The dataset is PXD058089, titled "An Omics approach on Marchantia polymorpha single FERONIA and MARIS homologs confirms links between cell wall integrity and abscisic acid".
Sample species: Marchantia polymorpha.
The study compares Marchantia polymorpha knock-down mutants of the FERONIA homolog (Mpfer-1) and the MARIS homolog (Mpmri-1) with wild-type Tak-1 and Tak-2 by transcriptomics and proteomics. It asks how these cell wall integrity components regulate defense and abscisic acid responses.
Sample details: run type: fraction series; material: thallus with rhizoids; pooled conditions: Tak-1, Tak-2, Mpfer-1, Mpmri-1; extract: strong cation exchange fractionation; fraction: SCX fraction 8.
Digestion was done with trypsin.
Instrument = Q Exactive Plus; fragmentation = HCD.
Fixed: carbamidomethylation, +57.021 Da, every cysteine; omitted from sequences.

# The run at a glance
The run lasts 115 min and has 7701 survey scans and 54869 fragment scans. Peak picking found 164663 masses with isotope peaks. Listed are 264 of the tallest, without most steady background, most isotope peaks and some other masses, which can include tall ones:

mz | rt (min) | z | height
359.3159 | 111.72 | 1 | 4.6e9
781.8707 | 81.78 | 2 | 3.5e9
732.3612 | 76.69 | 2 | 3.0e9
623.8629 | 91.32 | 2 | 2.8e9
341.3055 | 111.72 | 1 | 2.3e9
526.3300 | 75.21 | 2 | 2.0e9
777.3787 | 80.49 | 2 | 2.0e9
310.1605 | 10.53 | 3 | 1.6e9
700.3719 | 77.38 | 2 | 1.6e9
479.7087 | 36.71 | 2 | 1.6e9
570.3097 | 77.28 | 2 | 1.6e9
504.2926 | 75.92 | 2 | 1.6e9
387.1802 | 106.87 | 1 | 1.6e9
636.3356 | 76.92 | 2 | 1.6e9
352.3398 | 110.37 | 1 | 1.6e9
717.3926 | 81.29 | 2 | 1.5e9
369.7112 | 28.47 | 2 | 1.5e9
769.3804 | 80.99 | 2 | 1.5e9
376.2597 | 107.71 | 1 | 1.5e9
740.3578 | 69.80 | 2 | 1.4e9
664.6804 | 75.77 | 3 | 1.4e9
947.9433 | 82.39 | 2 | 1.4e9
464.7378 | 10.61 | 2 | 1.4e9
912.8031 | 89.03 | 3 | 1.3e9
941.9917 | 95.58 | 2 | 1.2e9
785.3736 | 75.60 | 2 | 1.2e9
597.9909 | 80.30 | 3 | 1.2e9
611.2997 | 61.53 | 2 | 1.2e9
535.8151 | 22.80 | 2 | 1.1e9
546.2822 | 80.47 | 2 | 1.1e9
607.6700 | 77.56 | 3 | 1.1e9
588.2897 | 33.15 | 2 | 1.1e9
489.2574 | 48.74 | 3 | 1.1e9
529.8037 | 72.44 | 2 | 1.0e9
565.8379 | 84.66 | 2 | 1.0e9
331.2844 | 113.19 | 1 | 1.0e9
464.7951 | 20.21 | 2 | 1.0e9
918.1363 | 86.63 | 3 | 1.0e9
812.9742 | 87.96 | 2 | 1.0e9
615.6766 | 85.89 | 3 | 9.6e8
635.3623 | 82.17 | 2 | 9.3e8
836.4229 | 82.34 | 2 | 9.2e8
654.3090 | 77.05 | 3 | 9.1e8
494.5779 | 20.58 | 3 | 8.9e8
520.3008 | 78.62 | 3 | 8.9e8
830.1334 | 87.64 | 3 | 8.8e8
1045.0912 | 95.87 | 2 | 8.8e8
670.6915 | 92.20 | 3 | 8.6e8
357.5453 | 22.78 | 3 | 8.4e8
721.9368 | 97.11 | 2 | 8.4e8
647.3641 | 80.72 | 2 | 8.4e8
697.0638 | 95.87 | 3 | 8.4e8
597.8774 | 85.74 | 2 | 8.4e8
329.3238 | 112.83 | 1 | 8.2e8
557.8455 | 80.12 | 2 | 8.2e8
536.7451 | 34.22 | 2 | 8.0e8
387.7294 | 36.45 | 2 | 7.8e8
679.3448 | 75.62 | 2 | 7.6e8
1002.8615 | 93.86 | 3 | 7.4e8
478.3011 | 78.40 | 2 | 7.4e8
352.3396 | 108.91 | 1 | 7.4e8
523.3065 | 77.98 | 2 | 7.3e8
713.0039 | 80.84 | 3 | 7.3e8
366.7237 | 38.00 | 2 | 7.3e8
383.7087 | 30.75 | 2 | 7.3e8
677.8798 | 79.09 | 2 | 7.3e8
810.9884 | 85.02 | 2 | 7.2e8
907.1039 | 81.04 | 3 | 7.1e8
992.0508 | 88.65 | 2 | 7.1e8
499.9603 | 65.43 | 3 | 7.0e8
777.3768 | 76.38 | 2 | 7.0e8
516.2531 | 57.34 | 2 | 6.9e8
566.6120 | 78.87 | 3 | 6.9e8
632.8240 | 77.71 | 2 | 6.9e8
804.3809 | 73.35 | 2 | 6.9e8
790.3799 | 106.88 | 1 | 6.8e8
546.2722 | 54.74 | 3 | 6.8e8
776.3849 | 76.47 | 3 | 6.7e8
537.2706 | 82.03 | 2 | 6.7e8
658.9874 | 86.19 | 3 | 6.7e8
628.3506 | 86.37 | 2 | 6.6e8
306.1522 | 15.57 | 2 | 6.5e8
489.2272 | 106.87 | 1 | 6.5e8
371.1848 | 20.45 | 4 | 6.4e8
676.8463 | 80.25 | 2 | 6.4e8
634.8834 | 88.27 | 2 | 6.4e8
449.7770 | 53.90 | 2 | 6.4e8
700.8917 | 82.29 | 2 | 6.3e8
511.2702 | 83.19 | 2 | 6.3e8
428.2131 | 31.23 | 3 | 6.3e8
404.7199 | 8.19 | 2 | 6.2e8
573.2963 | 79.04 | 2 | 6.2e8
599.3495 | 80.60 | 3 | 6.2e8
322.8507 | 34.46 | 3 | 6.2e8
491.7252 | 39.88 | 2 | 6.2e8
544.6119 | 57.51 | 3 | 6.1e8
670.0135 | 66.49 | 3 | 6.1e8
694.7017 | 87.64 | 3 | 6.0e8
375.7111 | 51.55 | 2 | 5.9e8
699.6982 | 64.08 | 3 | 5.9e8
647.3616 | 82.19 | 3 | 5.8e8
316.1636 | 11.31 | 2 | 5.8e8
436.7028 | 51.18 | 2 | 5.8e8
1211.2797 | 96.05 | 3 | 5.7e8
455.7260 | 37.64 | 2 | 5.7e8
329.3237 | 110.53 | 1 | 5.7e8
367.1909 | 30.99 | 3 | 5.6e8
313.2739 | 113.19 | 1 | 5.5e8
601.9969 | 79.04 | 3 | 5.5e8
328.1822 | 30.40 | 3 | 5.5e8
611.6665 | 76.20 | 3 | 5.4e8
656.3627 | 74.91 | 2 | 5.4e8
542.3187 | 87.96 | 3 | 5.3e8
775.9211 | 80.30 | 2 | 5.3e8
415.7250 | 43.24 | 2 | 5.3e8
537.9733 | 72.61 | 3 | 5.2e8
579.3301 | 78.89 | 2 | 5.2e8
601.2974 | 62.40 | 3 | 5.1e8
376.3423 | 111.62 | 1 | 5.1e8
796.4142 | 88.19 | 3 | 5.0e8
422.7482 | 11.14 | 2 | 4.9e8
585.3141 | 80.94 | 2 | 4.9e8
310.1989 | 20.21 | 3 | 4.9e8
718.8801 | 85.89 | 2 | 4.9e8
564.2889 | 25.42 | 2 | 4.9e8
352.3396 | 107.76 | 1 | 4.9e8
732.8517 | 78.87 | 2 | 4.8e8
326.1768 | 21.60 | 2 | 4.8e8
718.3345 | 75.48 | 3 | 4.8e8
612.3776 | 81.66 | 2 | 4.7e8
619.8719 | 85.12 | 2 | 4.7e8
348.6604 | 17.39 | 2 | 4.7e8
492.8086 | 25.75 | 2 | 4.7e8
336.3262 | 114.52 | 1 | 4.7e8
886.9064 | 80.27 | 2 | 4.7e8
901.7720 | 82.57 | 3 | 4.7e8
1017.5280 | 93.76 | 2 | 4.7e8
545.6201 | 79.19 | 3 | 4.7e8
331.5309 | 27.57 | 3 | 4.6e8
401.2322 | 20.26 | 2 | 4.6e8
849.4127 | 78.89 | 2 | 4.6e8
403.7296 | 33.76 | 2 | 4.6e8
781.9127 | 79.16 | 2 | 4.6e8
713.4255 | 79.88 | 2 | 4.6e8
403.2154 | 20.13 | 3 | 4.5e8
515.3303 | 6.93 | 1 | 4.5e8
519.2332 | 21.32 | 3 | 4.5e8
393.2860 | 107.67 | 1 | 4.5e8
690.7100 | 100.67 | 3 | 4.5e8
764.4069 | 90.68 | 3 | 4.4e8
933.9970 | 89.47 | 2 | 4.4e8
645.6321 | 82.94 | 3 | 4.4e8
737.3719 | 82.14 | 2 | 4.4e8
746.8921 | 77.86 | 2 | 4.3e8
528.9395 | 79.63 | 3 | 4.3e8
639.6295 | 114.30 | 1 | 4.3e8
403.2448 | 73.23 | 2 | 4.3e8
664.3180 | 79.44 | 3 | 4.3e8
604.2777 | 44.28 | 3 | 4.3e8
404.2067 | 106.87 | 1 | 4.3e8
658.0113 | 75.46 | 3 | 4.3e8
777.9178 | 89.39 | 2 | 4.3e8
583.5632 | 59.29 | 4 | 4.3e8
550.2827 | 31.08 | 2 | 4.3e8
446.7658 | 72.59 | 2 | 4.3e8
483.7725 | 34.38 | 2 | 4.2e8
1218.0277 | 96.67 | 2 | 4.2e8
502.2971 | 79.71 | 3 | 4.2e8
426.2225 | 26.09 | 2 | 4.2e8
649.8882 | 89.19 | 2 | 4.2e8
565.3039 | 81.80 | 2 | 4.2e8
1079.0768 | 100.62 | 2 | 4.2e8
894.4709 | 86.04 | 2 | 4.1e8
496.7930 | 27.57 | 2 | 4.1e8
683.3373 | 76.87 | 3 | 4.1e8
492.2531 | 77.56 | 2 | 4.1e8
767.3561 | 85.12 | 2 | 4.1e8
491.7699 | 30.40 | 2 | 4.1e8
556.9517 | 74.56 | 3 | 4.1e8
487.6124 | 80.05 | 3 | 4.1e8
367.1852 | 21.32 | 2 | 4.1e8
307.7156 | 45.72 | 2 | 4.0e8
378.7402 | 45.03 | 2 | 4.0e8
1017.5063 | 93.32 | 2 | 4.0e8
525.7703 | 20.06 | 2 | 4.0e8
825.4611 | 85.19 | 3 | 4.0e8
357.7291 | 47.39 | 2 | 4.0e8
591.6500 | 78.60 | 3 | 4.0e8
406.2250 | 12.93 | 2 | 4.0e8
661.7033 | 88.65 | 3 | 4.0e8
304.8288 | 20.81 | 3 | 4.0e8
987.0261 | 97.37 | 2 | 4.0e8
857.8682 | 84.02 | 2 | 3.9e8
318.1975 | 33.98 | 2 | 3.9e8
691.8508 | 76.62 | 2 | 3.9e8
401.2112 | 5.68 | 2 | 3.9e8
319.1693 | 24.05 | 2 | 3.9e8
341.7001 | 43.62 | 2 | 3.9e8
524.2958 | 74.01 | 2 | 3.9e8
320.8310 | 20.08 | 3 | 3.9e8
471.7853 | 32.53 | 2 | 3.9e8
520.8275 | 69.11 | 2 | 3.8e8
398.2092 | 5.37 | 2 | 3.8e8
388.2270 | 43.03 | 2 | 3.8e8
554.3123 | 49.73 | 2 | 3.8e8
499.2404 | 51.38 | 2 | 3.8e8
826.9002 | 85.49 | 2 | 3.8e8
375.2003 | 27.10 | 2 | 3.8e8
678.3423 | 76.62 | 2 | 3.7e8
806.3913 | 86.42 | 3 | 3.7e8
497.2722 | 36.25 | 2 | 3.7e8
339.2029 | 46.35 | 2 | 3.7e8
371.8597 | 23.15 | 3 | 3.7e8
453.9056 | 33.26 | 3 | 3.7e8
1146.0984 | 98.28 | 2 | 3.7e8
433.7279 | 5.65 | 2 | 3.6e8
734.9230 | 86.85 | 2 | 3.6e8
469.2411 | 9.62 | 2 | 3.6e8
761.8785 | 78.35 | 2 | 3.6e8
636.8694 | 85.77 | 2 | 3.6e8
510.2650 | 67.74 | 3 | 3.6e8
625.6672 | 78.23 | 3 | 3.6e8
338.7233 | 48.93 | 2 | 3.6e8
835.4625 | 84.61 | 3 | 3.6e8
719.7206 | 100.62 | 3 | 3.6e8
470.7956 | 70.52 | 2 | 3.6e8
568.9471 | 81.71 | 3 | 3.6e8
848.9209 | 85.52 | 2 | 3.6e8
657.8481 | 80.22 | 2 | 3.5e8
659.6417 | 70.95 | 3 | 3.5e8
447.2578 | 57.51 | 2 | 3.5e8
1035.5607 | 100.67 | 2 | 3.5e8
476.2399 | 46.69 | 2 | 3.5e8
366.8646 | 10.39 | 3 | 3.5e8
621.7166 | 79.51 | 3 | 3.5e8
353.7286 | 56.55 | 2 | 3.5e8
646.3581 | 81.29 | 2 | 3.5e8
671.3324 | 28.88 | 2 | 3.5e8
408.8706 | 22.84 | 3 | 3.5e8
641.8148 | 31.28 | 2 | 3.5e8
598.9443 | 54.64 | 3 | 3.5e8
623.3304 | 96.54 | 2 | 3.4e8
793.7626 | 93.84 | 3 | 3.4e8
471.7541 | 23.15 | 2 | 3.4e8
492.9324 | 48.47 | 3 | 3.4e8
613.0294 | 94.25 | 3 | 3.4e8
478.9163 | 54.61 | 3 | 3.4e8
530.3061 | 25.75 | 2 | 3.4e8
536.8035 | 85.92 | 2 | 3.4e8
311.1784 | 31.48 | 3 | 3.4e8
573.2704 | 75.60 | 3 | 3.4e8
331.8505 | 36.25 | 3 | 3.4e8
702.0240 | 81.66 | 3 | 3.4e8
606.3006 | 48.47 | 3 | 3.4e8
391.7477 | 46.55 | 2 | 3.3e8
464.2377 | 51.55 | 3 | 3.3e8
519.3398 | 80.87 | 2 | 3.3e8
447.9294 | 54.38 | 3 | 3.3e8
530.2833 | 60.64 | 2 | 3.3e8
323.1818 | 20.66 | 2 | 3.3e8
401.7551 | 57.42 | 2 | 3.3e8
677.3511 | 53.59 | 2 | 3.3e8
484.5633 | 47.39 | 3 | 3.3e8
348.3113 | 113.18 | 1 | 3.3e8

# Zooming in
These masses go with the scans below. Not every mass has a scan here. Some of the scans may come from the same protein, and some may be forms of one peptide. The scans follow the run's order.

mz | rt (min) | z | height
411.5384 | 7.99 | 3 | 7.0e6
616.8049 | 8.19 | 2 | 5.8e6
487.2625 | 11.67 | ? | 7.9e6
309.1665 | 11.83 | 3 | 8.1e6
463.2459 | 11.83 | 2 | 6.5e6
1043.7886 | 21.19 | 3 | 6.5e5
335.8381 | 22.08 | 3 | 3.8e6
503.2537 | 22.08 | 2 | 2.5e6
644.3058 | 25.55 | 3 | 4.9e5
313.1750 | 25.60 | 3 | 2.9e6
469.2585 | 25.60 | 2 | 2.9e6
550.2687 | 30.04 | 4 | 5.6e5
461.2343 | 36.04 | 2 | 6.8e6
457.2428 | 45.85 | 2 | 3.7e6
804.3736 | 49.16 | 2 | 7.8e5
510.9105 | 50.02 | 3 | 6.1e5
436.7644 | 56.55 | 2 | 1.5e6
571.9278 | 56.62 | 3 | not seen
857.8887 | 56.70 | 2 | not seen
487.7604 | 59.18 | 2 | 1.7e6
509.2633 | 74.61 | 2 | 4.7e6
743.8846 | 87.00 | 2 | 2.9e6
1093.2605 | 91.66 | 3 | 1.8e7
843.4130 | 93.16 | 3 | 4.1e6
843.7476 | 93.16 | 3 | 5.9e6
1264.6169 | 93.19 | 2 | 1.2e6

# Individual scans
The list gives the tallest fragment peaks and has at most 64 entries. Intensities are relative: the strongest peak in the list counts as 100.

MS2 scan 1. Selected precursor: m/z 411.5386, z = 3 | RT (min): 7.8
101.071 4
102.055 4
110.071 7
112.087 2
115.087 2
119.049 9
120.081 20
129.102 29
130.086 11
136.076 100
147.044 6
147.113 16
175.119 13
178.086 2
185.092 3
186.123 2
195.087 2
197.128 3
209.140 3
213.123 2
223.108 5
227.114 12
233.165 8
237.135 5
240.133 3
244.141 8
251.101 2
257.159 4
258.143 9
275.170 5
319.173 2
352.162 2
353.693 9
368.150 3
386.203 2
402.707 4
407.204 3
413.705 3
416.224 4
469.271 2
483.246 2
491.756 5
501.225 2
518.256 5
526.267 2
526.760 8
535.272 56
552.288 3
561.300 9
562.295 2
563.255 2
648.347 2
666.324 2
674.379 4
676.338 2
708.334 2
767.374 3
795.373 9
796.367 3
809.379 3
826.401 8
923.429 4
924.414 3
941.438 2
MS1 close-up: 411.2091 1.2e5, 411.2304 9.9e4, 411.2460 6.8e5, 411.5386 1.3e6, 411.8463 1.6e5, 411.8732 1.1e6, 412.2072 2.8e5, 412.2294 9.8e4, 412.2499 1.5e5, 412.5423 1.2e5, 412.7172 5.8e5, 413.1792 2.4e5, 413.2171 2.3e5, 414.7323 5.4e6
Fragment ions: 136.08 -> Y immonium; 535.27 -> y9++; 129.10 -> y1-H2O; 147.11 -> y1; 130.09 -> y1-NH3; 258.14 -> y2-NH3; 826.40 -> y7; 526.76 -> y9-NH3++; 244.14 -> internal SR; 275.17 -> y2; 223.11 -> a2; 491.76 -> y8++; 518.26 -> y4; 102.06 -> E immonium; 257.16 -> y2-H2O; 101.07 -> Q immonium; 407.20 -> b3; 413.71 -> y7++; 809.38 -> y7-NH3; 483.25 -> y8-NH3++; 251.10 -> b2; 526.27 -> y9-H2O++; 386.20 -> y3-H2O; 112.09 -> R-NH3 immonium; 501.23 -> y4-NH3
Match: YSRPPNNEQK (confidence 0.99)
Source protein: S-protein homolog (Mp_3g13620, A0AAF6B0G4)

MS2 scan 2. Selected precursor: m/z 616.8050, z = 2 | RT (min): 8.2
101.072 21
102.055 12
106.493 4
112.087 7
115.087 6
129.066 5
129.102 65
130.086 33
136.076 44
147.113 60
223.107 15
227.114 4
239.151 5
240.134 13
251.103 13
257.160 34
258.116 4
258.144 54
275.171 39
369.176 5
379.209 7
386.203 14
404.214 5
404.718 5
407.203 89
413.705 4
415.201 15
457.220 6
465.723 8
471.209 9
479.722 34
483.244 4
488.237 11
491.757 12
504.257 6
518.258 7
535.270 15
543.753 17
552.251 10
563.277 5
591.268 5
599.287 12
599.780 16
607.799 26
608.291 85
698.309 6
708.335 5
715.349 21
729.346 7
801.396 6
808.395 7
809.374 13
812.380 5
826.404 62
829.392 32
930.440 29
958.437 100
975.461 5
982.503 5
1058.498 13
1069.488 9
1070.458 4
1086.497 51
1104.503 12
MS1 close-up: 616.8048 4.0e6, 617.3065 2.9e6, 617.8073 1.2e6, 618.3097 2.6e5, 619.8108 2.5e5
Same neutral mass as scan 1, in a different charge state and at about the same time. Recurring here: scan 1's b3, y1, y2, y4, y7, y7++, y8++ and y9++.
Fragment ions: 958.44 -> b8; 407.20 -> b3; 608.29 -> precursor-NH3++; 129.10 -> y1-H2O; 826.40 -> y7; 147.11 -> y1; 258.14 -> y2-NH3; 1086.50 -> b9; 136.08 -> Y immonium; 275.17 -> y2; 257.16 -> y2-H2O; 479.72 -> b8++; 130.09 -> y1-NH3; 829.39 -> b7; 930.44 -> a8; 607.80 -> precursor-H2O++; 715.35 -> b6; 101.07 -> Q immonium; 543.75 -> b9++; 535.27 -> y9++; 223.11 -> a2; 415.20 -> b7++; 386.20 -> y3-H2O; 1058.50 -> a9; 809.37 -> y7-NH3; 251.10 -> b2; 102.06 -> E immonium; 491.76 -> y8++; 471.21 -> b8-NH3++; 112.09 -> R-NH3 immonium; 808.40 -> y7-H2O; 518.26 -> y4; 379.21 -> a3; 729.35 -> y6; 504.26 -> b4; 801.40 -> a7; 404.21 -> y3; 982.50 -> y8; 483.24 -> y8-NH3++; 413.71 -> y7++
Match: YSRPPNNEQK (confidence 0.99)
Source protein: S-protein homolog (Mp_3g13620, A0AAF6B0G4)

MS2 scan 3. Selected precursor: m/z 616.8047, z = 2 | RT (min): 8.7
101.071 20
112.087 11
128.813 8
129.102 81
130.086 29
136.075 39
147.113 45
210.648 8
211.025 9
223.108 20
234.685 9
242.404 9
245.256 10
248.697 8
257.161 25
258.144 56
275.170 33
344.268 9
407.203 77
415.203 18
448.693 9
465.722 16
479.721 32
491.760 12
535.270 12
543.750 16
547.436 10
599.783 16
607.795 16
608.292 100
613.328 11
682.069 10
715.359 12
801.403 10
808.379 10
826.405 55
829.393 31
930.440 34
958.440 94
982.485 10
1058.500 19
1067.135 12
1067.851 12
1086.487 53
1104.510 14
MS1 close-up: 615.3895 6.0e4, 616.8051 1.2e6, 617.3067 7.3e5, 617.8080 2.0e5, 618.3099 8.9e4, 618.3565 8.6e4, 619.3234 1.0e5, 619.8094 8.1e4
The same precursor as scan 2. The peaks in common include that scan's b8++, b9, b9++, y1, y2, y7, y8++ and y9++.
Fragment ions: 608.29 -> precursor-NH3++; 958.44 -> b8; 129.10 -> y1-H2O; 407.20 -> b3; 258.14 -> y2-NH3; 826.41 -> y7; 1086.49 -> b9; 147.11 -> y1; 136.08 -> Y immonium; 930.44 -> a8; 275.17 -> y2; 479.72 -> b8++; 829.39 -> b7; 130.09 -> y1-NH3; 257.16 -> y2-H2O; 223.11 -> a2; 101.07 -> Q immonium; 1058.50 -> a9; 415.20 -> b7++; 607.80 -> precursor-H2O++; 543.75 -> b9++; 715.36 -> b6; 535.27 -> y9++; 491.76 -> y8++; 112.09 -> R-NH3 immonium; 808.38 -> y7-H2O; 801.40 -> a7
Match: YSRPPNNEQK (confidence 0.99)
Source protein: S-protein homolog (Mp_3g13620, A0AAF6B0G4)

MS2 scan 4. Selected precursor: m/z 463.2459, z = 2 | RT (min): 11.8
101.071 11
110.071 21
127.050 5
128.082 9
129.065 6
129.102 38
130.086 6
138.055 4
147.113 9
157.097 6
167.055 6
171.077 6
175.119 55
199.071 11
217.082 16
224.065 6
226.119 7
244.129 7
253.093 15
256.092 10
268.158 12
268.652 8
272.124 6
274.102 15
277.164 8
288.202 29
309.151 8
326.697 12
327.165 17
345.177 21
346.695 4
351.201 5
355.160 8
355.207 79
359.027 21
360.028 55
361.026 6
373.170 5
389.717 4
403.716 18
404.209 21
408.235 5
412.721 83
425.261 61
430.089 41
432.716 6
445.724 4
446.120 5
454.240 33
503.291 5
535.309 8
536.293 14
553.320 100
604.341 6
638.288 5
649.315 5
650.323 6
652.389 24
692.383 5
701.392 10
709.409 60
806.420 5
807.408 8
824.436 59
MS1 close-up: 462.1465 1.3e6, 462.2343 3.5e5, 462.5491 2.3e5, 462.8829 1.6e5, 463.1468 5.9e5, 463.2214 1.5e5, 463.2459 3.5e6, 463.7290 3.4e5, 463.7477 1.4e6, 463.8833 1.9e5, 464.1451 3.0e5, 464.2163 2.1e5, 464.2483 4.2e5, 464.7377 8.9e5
Fragment ions: 553.32 -> y4; 412.72 -> y7++; 355.21 -> y6++; 425.26 -> y3; 709.41 -> y6; 824.44 -> y7; 175.12 -> y1; 129.10 -> internal GV-CO; 454.24 -> precursor-H2O++; 288.20 -> y2; 652.39 -> y5; 345.18 -> a4; 110.07 -> H immonium; 404.21 -> y7-NH3++; 217.08 -> b2; 274.10 -> b3; 536.29 -> y4-NH3; 326.70 -> y5++; 199.07 -> b2-H2O; 101.07 -> Q immonium; 256.09 -> b3-H2O; 355.16 -> b4-H2O; 807.41 -> y7-NH3; 535.31 -> y4-H2O; 277.16 -> y4++; 268.65 -> y4-NH3++; 157.10 -> internal GV; 272.12 -> internal N[Deamidated]GV; 638.29 -> b6; 692.38 -> y6-NH3; 408.24 -> y3-NH3; 373.17 -> b4; 346.70 -> y6-NH3++
Match: TN[Deamidated]GVQHIR (confidence 0.99)
Source protein: glucan endo-1,3-beta-D-glucosidase (Mp_1g11180, A0AAF6ANX6)

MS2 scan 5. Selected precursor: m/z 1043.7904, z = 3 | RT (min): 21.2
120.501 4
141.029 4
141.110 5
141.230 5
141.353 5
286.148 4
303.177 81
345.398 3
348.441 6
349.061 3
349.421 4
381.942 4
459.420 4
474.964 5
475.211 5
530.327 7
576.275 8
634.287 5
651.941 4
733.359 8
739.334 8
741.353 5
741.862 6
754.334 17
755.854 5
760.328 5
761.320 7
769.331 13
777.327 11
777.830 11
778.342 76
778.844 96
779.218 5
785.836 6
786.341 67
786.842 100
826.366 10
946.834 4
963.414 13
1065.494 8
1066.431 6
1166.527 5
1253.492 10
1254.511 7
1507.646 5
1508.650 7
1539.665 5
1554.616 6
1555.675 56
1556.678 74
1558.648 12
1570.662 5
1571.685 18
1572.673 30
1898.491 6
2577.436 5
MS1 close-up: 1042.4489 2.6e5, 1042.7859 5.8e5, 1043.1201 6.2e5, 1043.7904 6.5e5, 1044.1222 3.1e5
Fragment ions: no ion series assigned
Match: unknown

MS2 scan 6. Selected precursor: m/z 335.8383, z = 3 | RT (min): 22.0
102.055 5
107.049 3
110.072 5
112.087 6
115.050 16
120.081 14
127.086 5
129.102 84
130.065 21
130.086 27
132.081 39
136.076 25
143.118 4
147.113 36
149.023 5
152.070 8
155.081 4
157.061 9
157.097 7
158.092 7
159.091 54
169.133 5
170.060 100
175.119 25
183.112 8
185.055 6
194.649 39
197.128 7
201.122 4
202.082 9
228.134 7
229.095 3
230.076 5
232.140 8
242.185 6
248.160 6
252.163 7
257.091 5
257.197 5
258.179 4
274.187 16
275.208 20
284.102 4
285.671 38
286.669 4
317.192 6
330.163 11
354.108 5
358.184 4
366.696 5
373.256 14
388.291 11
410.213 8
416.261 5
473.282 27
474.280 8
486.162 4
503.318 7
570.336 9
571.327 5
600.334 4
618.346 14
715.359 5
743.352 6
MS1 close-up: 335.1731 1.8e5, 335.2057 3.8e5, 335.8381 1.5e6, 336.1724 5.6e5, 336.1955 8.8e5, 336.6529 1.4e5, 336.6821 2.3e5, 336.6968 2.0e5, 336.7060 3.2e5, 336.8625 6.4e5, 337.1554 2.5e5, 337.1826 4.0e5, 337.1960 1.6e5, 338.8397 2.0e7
Fragment ions: 129.10 -> y1-H2O; 159.09 -> W immonium; 194.65 -> y3++; 147.11 -> y1; 130.09 -> y1-NH3; 275.21 -> y2; 618.35 -> y5; 388.29 -> y3; 330.16 -> precursor-NH3+++; 410.21 -> y7++; 503.32 -> y4; 252.16 -> y4++; 366.70 -> y6++; 257.20 -> y2-H2O; 715.36 -> y6-NH3; 486.16 -> b4-NH3; 358.18 -> y6-NH3++; 600.33 -> y5-H2O; 258.18 -> y2-NH3
Match: WSNDDLKK (confidence 0.99)
Source protein: C3H1-type domain-containing protein (AXG93_1278s1110, A0A176WS34)

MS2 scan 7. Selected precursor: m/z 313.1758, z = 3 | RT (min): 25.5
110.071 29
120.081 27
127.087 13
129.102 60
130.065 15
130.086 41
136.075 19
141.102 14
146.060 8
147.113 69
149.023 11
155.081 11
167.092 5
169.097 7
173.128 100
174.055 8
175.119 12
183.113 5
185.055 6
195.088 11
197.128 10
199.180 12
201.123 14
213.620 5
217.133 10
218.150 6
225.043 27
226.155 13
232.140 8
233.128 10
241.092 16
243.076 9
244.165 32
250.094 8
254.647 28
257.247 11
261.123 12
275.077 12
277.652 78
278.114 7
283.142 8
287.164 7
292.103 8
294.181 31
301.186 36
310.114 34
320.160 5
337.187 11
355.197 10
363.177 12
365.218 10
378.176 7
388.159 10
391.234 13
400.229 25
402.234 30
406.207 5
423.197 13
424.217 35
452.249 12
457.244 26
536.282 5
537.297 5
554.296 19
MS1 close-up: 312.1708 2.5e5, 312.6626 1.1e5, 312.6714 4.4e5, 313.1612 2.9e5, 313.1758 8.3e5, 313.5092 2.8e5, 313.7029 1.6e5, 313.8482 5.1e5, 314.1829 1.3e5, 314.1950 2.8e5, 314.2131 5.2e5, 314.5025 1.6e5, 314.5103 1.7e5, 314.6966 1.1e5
Fragment ions: 147.11 -> y1; 129.10 -> y1-H2O; 130.09 -> y1-NH3; 301.19 -> y3; 310.11 -> b3; 244.17 -> y2; 402.23 -> y4; 110.07 -> H immonium; 226.16 -> y2-H2O; 423.20 -> b4; 292.10 -> b3-H2O; 536.28 -> b5
Match: DGHLLTGPK (confidence 0.99)
Source protein: Tr-type G domain-containing protein (Mp_3g14150, A0AAF6B0M2)

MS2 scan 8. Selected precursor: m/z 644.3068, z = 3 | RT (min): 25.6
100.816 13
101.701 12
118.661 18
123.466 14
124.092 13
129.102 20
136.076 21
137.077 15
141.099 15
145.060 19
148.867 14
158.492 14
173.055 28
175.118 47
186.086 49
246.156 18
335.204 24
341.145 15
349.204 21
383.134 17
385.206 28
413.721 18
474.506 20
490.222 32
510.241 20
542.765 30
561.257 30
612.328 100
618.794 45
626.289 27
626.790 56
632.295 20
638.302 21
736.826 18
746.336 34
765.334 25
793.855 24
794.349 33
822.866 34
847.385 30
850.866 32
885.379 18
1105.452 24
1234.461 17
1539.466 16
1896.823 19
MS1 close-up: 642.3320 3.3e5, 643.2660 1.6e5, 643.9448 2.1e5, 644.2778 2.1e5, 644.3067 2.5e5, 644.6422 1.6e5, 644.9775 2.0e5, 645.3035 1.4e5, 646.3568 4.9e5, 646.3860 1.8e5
Fragment ions: 175.12 -> y1; 746.34 -> y7; 490.22 -> y4; 847.39 -> y8; 542.77 -> b9++; 561.26 -> y5; 1105.45 -> y10; 638.30 -> precursor-H2O+++; 349.20 -> b6++; 632.30 -> y6; 413.72 -> b7++; 246.16 -> y2
Match: RSKPEVEEETNAADEAR (confidence 0.99)
Source protein: C3H1-type domain-containing protein (AXG93_1278s1110, A0A176WS34)

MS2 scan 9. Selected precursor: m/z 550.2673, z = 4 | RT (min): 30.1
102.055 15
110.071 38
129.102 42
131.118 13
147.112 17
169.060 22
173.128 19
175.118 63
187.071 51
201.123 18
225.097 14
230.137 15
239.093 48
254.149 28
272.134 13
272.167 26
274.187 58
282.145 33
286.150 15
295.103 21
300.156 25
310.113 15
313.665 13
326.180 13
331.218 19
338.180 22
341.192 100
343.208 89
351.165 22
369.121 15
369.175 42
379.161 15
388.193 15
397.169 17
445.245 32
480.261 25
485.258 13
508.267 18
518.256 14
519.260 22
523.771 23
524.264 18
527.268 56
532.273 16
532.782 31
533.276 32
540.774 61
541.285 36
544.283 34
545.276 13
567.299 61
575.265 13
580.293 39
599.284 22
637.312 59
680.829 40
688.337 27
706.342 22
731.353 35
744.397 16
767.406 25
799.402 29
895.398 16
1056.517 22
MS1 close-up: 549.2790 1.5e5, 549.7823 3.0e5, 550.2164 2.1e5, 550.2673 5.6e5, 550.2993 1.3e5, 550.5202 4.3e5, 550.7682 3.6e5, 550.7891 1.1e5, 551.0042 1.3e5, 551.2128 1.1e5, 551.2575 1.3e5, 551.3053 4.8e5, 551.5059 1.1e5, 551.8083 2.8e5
Fragment ions: 175.12 -> y1; 637.31 -> y11++; 680.83 -> y12++; 580.29 -> y10++; 110.07 -> H immonium; 731.35 -> y13++; 331.22 -> y2; 508.27 -> y8++; 102.06 -> E immonium
Match: AEGHTLQTSNGSALQQEDRR (confidence 0.90)
Source protein: DUF7138 domain-containing protein (AXG93_242s1240, A0A176VNF3)

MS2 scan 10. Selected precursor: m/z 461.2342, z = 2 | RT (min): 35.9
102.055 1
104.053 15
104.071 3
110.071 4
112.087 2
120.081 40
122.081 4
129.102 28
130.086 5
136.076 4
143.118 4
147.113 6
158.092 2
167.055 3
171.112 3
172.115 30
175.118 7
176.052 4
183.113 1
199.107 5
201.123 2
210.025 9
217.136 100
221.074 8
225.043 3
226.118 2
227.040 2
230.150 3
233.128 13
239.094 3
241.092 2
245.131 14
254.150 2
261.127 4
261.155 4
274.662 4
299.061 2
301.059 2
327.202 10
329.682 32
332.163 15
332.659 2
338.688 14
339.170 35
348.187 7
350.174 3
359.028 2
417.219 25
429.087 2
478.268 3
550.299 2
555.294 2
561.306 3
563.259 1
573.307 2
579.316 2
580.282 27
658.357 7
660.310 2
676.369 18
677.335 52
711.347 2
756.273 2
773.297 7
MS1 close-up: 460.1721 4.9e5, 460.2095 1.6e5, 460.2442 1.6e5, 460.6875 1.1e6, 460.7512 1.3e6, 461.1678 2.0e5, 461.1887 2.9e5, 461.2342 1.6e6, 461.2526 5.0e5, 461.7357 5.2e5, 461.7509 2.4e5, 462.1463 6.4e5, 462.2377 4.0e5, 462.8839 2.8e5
Fragment ions: 217.14 -> a2; 677.34 -> y6; 339.17 -> y6++; 580.28 -> y5; 417.22 -> y4; 104.05 -> M immonium; 245.13 -> b2; 175.12 -> y1; 136.08 -> Y immonium; 158.09 -> y1-NH3; 660.31 -> y6-NH3; 112.09 -> R-NH3 immonium; 563.26 -> y5-NH3
Match: MIPYGNAR (confidence 0.95)
Source protein: Gamma-interferon-inducible lysosomal thiol reductase (AXG93_4139s1100, A0A176VQE1)

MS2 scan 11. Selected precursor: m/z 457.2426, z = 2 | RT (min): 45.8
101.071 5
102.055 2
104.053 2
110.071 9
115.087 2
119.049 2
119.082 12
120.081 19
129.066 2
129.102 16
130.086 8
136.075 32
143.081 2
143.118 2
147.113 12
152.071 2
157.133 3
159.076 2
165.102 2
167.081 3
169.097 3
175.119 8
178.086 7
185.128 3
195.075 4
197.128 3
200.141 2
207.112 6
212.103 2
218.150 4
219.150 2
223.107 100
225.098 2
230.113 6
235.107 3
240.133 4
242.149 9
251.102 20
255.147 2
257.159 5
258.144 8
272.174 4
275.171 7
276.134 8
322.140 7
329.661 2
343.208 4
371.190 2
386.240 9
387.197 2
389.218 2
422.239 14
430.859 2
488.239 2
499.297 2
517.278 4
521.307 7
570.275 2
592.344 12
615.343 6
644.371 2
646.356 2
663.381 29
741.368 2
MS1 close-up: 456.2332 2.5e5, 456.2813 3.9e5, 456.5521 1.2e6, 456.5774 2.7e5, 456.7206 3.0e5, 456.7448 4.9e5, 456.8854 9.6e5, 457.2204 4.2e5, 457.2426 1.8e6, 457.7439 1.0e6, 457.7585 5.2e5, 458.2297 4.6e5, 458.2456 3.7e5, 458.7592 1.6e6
Fragment ions: 223.11 -> a2; 136.08 -> Y immonium; 663.38 -> y6; 251.10 -> b2; 120.08 -> F immonium; 129.10 -> y1-H2O; 422.24 -> y3; 147.11 -> y1; 592.34 -> y5; 242.15 -> internal AAV; 258.14 -> y2-NH3; 130.09 -> y1-NH3; 276.13 -> internal FQ; 322.14 -> b3; 275.17 -> y2; 521.31 -> y4; 207.11 -> internal YA-CO; 257.16 -> y2-H2O; 101.07 -> Q immonium; 235.11 -> internal YA; 389.22 -> internal AAVF; 143.08 -> internal AA; 646.36 -> y6-NH3; 115.09 -> internal AA-CO
Match: SYAAVFQK (confidence 0.99)
Source protein: C3H1-type domain-containing protein (AXG93_1278s1110, A0A176WS34)

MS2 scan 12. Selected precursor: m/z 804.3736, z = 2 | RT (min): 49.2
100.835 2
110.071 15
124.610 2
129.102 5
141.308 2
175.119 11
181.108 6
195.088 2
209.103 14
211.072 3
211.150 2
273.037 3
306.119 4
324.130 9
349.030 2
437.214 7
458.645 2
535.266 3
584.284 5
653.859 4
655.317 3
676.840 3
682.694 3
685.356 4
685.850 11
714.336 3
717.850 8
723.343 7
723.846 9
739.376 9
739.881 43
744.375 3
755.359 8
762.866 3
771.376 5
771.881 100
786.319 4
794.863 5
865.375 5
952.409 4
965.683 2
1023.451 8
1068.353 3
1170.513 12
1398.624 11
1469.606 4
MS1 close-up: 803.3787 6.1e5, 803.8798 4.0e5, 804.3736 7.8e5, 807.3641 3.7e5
Fragment ions: 110.07 -> H immonium; 209.10 -> b2; 1170.51 -> y11; 175.12 -> y1; 1398.62 -> y13; 324.13 -> b3; 1023.45 -> y10; 437.21 -> b4; 181.11 -> a2; 584.28 -> b5; 794.86 -> precursor-H2O++; 865.38 -> y8; 952.41 -> y9; 306.12 -> b3-H2O; 535.27 -> y4; 655.32 -> b6
Match: HADIFASASGDCTVR isolated at M+1 (confidence 0.90)
Source protein: Peroxin-7 (AXG93_2818s1050, A0A176VX79)

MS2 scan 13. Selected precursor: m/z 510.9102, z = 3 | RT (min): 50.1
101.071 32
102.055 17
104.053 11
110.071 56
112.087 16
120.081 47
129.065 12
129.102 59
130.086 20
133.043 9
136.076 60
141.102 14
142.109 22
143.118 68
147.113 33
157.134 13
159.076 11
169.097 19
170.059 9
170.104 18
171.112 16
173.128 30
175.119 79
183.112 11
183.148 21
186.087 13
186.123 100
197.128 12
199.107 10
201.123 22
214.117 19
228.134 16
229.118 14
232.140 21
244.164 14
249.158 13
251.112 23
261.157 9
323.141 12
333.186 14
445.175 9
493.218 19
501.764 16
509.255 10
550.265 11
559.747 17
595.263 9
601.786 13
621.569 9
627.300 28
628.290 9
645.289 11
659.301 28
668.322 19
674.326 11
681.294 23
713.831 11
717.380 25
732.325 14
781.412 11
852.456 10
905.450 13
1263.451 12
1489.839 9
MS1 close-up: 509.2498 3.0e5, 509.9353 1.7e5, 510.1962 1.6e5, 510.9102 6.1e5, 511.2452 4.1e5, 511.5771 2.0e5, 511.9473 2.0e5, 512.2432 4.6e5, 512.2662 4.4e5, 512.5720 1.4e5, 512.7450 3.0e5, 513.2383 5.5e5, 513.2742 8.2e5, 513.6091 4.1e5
Fragment ions: 186.12 -> a2; 175.12 -> y1; 110.07 -> H immonium; 101.07 -> Q immonium; 659.30 -> y12++; 627.30 -> y12-CH4SO++; 214.12 -> b2; 668.32 -> y6-CH4SO; 112.09 -> R-NH3 immonium; 732.33 -> y6; 601.79 -> y11++; 781.41 -> y7-CH4SO; 104.05 -> M immonium; 509.26 -> y9++; 595.26 -> y5
Match: NVDGQTALHM[Oxidation]AAMR (confidence 0.50); else NVDGQTALHMAAM[Oxidation]R (confidence 0.25); else something unlisted (confidence 0.25)
The site of the modification is ambiguous.
Source protein: RING-type E3 ubiquitin transferase (AXG93_1881s1050, A0A176W5T3), if the peptide is right

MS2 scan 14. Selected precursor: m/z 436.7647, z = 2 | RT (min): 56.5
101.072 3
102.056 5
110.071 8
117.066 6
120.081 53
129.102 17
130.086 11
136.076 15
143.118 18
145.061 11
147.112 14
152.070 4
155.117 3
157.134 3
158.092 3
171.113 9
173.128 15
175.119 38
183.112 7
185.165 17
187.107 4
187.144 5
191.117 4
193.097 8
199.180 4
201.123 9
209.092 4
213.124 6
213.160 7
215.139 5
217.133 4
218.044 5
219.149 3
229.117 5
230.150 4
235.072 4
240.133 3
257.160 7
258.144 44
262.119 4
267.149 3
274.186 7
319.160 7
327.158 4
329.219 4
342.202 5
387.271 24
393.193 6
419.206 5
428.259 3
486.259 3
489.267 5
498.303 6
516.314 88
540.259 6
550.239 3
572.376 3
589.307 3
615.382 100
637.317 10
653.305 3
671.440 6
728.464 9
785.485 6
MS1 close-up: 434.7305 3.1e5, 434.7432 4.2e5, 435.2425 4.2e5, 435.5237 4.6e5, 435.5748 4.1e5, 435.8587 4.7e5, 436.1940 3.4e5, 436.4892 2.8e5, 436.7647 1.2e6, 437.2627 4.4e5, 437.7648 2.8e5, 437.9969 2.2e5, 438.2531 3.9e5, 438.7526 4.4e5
Fragment ions: 615.38 -> y5; 516.31 -> y4; 258.14 -> b3; 175.12 -> y1; 387.27 -> y3; 143.12 -> internal GL-CO; 185.17 -> internal LV-CO; 145.06 -> b2; 728.46 -> y6; 201.12 -> internal VE-CO; 171.11 -> internal GL; 213.16 -> internal LV; 257.16 -> y2-NH3; 274.19 -> y2; 498.30 -> y4-H2O; 785.49 -> y7; 117.07 -> a2; 102.06 -> E immonium; 342.20 -> internal LVE; 229.12 -> internal VE; 230.15 -> a3; 240.13 -> b3-H2O; 486.26 -> b5; 158.09 -> y1-NH3
Match: SGLVEIVR (confidence 0.99)
Source protein: RRM domain-containing protein (Mp_5g17900, A0AAF6BJH8)

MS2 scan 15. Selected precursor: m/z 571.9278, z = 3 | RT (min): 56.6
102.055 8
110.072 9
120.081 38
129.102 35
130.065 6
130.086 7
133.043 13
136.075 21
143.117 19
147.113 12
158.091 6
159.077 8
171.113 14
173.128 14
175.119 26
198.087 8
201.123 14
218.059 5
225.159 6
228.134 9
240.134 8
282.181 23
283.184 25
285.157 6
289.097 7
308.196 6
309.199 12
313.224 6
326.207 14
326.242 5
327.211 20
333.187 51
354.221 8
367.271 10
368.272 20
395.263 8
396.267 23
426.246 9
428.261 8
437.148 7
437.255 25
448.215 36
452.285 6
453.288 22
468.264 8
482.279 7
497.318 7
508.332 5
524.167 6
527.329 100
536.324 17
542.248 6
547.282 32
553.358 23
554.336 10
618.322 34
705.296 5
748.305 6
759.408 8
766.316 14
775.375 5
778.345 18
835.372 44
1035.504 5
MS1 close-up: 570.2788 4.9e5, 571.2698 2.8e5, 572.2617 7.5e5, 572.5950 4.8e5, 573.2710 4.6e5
Fragment ions: 333.19 -> y3; 835.37 -> y8; 120.08 -> F immonium; 448.22 -> y4; 618.32 -> y6; 547.28 -> y5; 175.12 -> y1; 778.35 -> y7; 766.32 -> b6; 133.04 -> C(cam) immonium; 102.06 -> E immonium; 437.15 -> internal CEF; 289.10 -> internal GCA; 748.31 -> b6-H2O; 158.09 -> y1-NH3
Match: NKCEFSIGCAVDGTR (confidence 0.98)
Source protein: C3H1-type domain-containing protein (AXG93_1278s1110, A0A176WS34)

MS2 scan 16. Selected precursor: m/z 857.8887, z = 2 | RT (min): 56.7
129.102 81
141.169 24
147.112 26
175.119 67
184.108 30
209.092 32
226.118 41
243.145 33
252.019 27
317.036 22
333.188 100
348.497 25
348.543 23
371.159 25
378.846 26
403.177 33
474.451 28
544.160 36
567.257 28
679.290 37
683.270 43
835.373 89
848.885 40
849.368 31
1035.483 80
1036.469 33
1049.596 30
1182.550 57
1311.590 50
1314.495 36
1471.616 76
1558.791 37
Fragment ions: 333.19 -> y3; 835.37 -> y8; 1035.48 -> y10; 1471.62 -> y13; 175.12 -> y1; 1182.55 -> y11; 1311.59 -> y12; 226.12 -> b2-NH3; 848.89 -> precursor-NH3++; 679.29 -> b5; 403.18 -> b3; 243.15 -> b2
Match: NKCEFSIGCAVDGTR isolated at M+1 (confidence 0.99)
Source protein: C3H1-type domain-containing protein (AXG93_1278s1110, A0A176WS34)

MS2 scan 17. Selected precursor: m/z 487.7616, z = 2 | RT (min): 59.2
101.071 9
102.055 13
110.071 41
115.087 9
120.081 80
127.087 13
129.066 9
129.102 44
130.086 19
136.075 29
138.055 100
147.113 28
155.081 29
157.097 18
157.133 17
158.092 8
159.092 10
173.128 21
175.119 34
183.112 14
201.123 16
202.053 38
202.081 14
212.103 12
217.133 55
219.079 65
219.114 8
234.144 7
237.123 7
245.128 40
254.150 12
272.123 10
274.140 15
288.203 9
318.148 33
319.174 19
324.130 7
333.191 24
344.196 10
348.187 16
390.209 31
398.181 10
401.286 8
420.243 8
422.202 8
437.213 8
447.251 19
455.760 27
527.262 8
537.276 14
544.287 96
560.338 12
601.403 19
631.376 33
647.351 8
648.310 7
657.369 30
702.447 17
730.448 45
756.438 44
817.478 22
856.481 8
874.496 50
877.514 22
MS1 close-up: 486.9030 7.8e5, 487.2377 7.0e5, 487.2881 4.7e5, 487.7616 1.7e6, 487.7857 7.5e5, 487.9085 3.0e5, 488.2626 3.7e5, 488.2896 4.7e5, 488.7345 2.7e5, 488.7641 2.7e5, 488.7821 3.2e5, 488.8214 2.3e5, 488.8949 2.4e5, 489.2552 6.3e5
Fragment ions: 544.29 -> y4; 219.08 -> b2; 129.10 -> y1-H2O; 756.44 -> y6; 318.15 -> b3; 657.37 -> y5; 155.08 -> b2-CH4SO; 147.11 -> y1; 455.76 -> precursor-CH4SO++; 333.19 -> y2; 130.09 -> y1-NH3; 254.15 -> b3-CH4SO; 159.09 -> W immonium; 398.18 -> internal PNW; 527.26 -> y4-NH3
Match: AM[Oxidation]VLPNWK (confidence 0.99)
Source protein: Gamma-interferon-inducible lysosomal thiol reductase (AXG93_4139s1100, A0A176VQE1)

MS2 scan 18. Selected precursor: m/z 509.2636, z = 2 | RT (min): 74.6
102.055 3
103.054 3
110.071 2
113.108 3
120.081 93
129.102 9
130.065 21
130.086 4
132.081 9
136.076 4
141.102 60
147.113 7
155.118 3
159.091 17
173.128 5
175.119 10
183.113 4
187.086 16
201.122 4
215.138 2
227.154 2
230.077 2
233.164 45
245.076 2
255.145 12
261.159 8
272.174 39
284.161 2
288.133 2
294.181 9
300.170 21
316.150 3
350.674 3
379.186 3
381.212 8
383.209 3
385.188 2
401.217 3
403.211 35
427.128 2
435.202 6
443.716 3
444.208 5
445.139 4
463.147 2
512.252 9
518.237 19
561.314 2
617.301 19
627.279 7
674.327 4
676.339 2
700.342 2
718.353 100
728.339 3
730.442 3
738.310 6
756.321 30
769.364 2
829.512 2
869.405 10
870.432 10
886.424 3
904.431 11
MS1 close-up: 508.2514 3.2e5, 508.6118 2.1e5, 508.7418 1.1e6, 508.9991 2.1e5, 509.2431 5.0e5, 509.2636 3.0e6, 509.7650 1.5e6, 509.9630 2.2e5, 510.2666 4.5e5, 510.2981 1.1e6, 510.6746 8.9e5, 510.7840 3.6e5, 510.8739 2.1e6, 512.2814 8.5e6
Fragment ions: 718.35 -> y6; 272.17 -> y2; 403.21 -> y3; 300.17 -> b2; 617.30 -> y5; 518.24 -> y4; 159.09 -> W immonium; 255.15 -> y2-NH3; 904.43 -> y7; 175.12 -> y1; 444.21 -> y7-NH3++; 173.13 -> internal TV-CO; 201.12 -> internal TV; 183.11 -> internal TV-H2O; 443.72 -> y7-H2O++; 350.67 -> y6-H2O++; 886.42 -> y7-H2O; 728.34 -> b6-H2O; 383.21 -> b3-H2O; 316.15 -> internal TVD; 401.22 -> b3; 700.34 -> y6-H2O; 288.13 -> internal WT
Match: LWTVDMPR (confidence 0.99)
Source protein: Peroxin-7 (AXG93_2818s1050, A0A176VX79)

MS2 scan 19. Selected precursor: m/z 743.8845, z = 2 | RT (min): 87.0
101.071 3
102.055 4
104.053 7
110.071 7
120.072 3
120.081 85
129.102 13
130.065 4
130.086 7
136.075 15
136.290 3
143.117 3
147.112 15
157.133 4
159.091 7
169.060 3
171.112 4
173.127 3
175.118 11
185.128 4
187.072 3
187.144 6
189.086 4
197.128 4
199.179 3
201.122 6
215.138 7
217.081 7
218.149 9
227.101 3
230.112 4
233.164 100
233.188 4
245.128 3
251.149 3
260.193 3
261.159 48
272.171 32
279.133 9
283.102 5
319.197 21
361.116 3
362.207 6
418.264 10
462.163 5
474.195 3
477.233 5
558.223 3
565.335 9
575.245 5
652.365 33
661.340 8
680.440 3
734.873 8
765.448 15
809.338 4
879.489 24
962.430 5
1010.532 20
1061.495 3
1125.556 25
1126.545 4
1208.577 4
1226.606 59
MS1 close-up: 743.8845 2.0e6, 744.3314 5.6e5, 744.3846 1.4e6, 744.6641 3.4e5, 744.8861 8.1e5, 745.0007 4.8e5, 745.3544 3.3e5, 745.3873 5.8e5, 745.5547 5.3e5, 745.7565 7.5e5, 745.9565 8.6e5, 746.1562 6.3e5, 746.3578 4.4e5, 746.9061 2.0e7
Fragment ions: 233.16 -> a2; 120.08 -> F immonium; 1226.61 -> y11; 261.16 -> b2; 652.37 -> y6; 1125.56 -> y10; 879.49 -> y8; 319.20 -> y3; 1010.53 -> y9; 147.11 -> y1; 765.45 -> y7; 129.10 -> y1-H2O; 418.26 -> y4; 218.15 -> y2; 565.34 -> y5; 734.87 -> precursor-H2O++; 661.34 -> y12-H2O++; 104.05 -> M immonium; 130.09 -> y1-NH3; 217.08 -> internal TD; 215.14 -> internal LT; 201.12 -> y2-NH3; 187.14 -> internal LT-CO; 362.21 -> b3; 462.16 -> internal TDMN; 477.23 -> b4; 189.09 -> internal TD-CO; 197.13 -> internal LT-H2O; 361.12 -> internal DMN
Match: FLTDMNISFVTAK (confidence 0.99)
Source protein: C3H1-type domain-containing protein (AXG93_1278s1110, A0A176WS34)

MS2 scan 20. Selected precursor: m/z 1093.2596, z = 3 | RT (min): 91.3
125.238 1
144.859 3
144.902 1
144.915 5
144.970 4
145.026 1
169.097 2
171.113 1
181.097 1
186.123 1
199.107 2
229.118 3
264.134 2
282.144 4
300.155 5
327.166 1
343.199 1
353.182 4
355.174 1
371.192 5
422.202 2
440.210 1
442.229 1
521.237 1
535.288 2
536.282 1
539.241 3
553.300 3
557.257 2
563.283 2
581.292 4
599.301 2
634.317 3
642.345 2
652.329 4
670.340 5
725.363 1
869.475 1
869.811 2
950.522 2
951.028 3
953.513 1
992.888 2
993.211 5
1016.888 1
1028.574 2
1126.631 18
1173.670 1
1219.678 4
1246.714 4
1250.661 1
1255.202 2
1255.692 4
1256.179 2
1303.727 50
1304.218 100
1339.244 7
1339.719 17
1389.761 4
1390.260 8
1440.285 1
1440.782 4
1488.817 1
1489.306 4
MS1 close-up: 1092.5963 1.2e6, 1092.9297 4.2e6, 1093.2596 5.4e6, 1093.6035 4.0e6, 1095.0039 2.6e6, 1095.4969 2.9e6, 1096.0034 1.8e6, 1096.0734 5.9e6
Fragment ions: no ion series assigned
Match: not identified

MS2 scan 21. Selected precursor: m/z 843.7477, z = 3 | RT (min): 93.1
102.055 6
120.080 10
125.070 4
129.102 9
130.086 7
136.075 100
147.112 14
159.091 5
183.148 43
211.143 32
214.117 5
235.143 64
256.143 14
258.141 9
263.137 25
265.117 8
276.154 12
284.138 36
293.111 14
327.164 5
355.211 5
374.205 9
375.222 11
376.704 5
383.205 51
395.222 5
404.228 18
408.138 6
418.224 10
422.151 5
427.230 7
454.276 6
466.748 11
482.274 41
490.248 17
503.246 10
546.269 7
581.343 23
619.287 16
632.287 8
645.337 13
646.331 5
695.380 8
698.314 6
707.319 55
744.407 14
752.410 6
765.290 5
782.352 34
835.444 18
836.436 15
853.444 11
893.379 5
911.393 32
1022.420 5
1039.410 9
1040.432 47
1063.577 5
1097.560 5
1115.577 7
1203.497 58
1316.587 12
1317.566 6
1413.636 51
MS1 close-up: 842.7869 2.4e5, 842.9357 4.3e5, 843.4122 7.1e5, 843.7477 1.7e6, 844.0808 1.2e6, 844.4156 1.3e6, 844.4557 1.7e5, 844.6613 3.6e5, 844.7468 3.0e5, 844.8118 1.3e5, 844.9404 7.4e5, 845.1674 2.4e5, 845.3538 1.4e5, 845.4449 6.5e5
Fragment ions: 136.08 -> Y immonium; 235.14 -> a2; 1203.50 -> y9; 707.32 -> y11++; 383.21 -> internal VPW; 1413.64 -> y11; 1040.43 -> y8; 183.15 -> internal PL-CO; 482.27 -> internal VPWV; 284.14 -> internal PW; 782.35 -> y6; 911.39 -> y7; 211.14 -> internal PL; 263.14 -> b2; 581.34 -> internal PWVVV; 490.25 -> y4; 619.29 -> y5; 293.11 -> internal YE; 256.14 -> internal PW-CO; 147.11 -> y1; 744.41 -> b6; 645.34 -> b5; 1316.59 -> y10; 276.15 -> y2; 375.22 -> y3; 503.25 -> internal PLYE; 258.14 -> y2-H2O; 129.10 -> y1-H2O; 374.21 -> internal PLY; 695.38 -> internal PWVVVN; 265.12 -> internal YE-CO; 632.29 -> internal PLYEE; 130.09 -> y1-NH3; 1115.58 -> b10; 546.27 -> b4; 698.31 -> y11-H2O++; 102.06 -> E immonium; 408.14 -> internal YED; 1097.56 -> b10-H2O; 159.09 -> W immonium; 422.15 -> internal YEE; 214.12 -> internal VN; 1022.42 -> y8-H2O; 893.38 -> y7-H2O
Match: YVPWVVVNGTPLYEEYEDVEK isolated at M+1 (confidence 0.99)
Source protein: Gamma-interferon-inducible lysosomal thiol reductase (AXG93_4139s1100, A0A176VQE1)

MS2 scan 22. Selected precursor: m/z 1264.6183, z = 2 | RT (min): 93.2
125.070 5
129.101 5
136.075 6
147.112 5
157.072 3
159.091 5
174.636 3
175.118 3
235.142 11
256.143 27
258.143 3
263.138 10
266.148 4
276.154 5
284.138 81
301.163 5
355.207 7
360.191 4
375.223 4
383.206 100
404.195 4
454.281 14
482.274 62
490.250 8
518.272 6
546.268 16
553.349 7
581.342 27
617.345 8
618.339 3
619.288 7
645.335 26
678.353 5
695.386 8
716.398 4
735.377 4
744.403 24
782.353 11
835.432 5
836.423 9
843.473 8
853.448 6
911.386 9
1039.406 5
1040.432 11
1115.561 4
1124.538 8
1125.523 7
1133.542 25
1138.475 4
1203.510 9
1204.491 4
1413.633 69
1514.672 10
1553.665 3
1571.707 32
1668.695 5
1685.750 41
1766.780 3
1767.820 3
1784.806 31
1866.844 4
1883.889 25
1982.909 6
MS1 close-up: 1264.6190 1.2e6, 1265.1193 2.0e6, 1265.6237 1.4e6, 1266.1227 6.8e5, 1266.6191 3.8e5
Fragment ions: 383.21 -> internal VPW; 284.14 -> internal PW; 1413.63 -> y11; 482.27 -> internal VPWV; 1685.75 -> y14; 1571.71 -> y13; 1784.81 -> y15; 581.34 -> internal PWVVV; 256.14 -> internal PW-CO; 645.34 -> b5; 1883.89 -> y16; 1133.54 -> y19++; 744.40 -> b6; 546.27 -> b4; 782.35 -> y6; 1040.43 -> y8; 235.14 -> a2; 263.14 -> b2; 1514.67 -> y12; 911.39 -> y7; 1203.51 -> y9; 843.47 -> b7; 695.39 -> internal PWVVVN; 490.25 -> y4; 617.35 -> a5; 1124.54 -> y19-H2O++; 619.29 -> y5; 136.08 -> Y immonium; 518.27 -> a4; 276.15 -> y2; 147.11 -> y1; 1668.70 -> y14-NH3; 129.10 -> y1-H2O; 159.09 -> W immonium; 375.22 -> y3; 360.19 -> b3; 1866.84 -> y16-NH3; 258.14 -> y2-H2O; 1766.78 -> y15-H2O
Match: YVPWVVVNGTPLYEEYEDVEK (confidence 0.99)
Source protein: Gamma-interferon-inducible lysosomal thiol reductase (AXG93_4139s1100, A0A176VQE1)

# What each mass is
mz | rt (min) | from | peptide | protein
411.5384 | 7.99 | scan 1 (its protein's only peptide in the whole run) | YSRPPNNEQK | S-protein homolog (A0AAF6B0G4) (rests on one peptide)
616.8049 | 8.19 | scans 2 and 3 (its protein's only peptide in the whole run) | YSRPPNNEQK | S-protein homolog (A0AAF6B0G4) (rests on one peptide)
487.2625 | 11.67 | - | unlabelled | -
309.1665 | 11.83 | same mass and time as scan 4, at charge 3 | TN[Deamidated]GVQHIR | glucan endo-1,3-beta-D-glucosidase (A0AAF6ANX6)
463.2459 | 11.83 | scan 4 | TN[Deamidated]GVQHIR | glucan endo-1,3-beta-D-glucosidase (A0AAF6ANX6)
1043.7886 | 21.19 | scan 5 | unlabelled | -
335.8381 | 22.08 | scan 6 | WSNDDLKK | C3H1-type domain-containing protein (A0A176WS34)
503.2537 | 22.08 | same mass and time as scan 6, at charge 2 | WSNDDLKK | C3H1-type domain-containing protein (A0A176WS34)
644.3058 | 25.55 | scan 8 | RSKPEVEEETNAADEAR | C3H1-type domain-containing protein (A0A176WS34)
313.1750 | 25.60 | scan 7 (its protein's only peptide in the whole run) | DGHLLTGPK | Tr-type G domain-containing protein (A0AAF6B0M2) (rests on one peptide)
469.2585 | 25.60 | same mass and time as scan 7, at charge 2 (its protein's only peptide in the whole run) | DGHLLTGPK | Tr-type G domain-containing protein (A0AAF6B0M2) (rests on one peptide)
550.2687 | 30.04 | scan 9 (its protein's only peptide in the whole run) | AEGHTLQTSNGSALQQEDRR | DUF7138 domain-containing protein (A0A176VNF3) (rests on one peptide)
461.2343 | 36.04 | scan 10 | MIPYGNAR | Gamma-interferon-inducible lysosomal thiol reductase (A0A176VQE1)
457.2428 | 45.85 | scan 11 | SYAAVFQK | C3H1-type domain-containing protein (A0A176WS34)
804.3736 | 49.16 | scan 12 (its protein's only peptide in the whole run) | HADIFASASGDCTVR isolated at M+1 | Peroxin-7 (A0A176VX79) (rests on one peptide)
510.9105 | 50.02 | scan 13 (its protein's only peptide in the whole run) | NVDGQTALHM[Oxidation]AAMR (uncertain) | RING-type E3 ubiquitin transferase (A0A176W5T3), if the peptide is right (rests on one peptide)
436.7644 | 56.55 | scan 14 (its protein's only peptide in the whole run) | SGLVEIVR | RRM domain-containing protein (A0AAF6BJH8) (rests on one peptide)
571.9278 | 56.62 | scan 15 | NKCEFSIGCAVDGTR | C3H1-type domain-containing protein (A0A176WS34)
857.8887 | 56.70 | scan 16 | NKCEFSIGCAVDGTR isolated at M+1 | C3H1-type domain-containing protein (A0A176WS34)
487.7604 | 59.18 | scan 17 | AM[Oxidation]VLPNWK | Gamma-interferon-inducible lysosomal thiol reductase (A0A176VQE1)
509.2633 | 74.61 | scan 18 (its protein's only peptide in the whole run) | LWTVDMPR | Peroxin-7 (A0A176VX79) (rests on one peptide)
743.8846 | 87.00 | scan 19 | FLTDMNISFVTAK | C3H1-type domain-containing protein (A0A176WS34)
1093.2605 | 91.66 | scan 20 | unlabelled | -
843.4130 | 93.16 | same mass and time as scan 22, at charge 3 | YVPWVVVNGTPLYEEYEDVEK | Gamma-interferon-inducible lysosomal thiol reductase (A0A176VQE1)
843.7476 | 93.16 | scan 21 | YVPWVVVNGTPLYEEYEDVEK isolated at M+1 | Gamma-interferon-inducible lysosomal thiol reductase (A0A176VQE1)
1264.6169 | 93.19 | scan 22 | YVPWVVVNGTPLYEEYEDVEK | Gamma-interferon-inducible lysosomal thiol reductase (A0A176VQE1)

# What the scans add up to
- Scans 6, 8, 11, 15, 16 and 19: 5 peptides of C3H1-type domain-containing protein (AXG93_1278s1110, A0A176WS34). These scans cover residues 11-27, 183-203, 360-374 and 405-412 of its 783 residues.
- Scans 10, 17, 21 and 22: 3 peptides of Gamma-interferon-inducible lysosomal thiol reductase (AXG93_4139s1100, A0A176VQE1). These scans cover residues 68-75, 127-134 and 176-196 of its 247 residues.
- Scans 12 and 18: 2 peptides of Peroxin-7 (AXG93_2818s1050, A0A176VX79). These scans cover residues 119-126 and 147-161 of its 303 residues.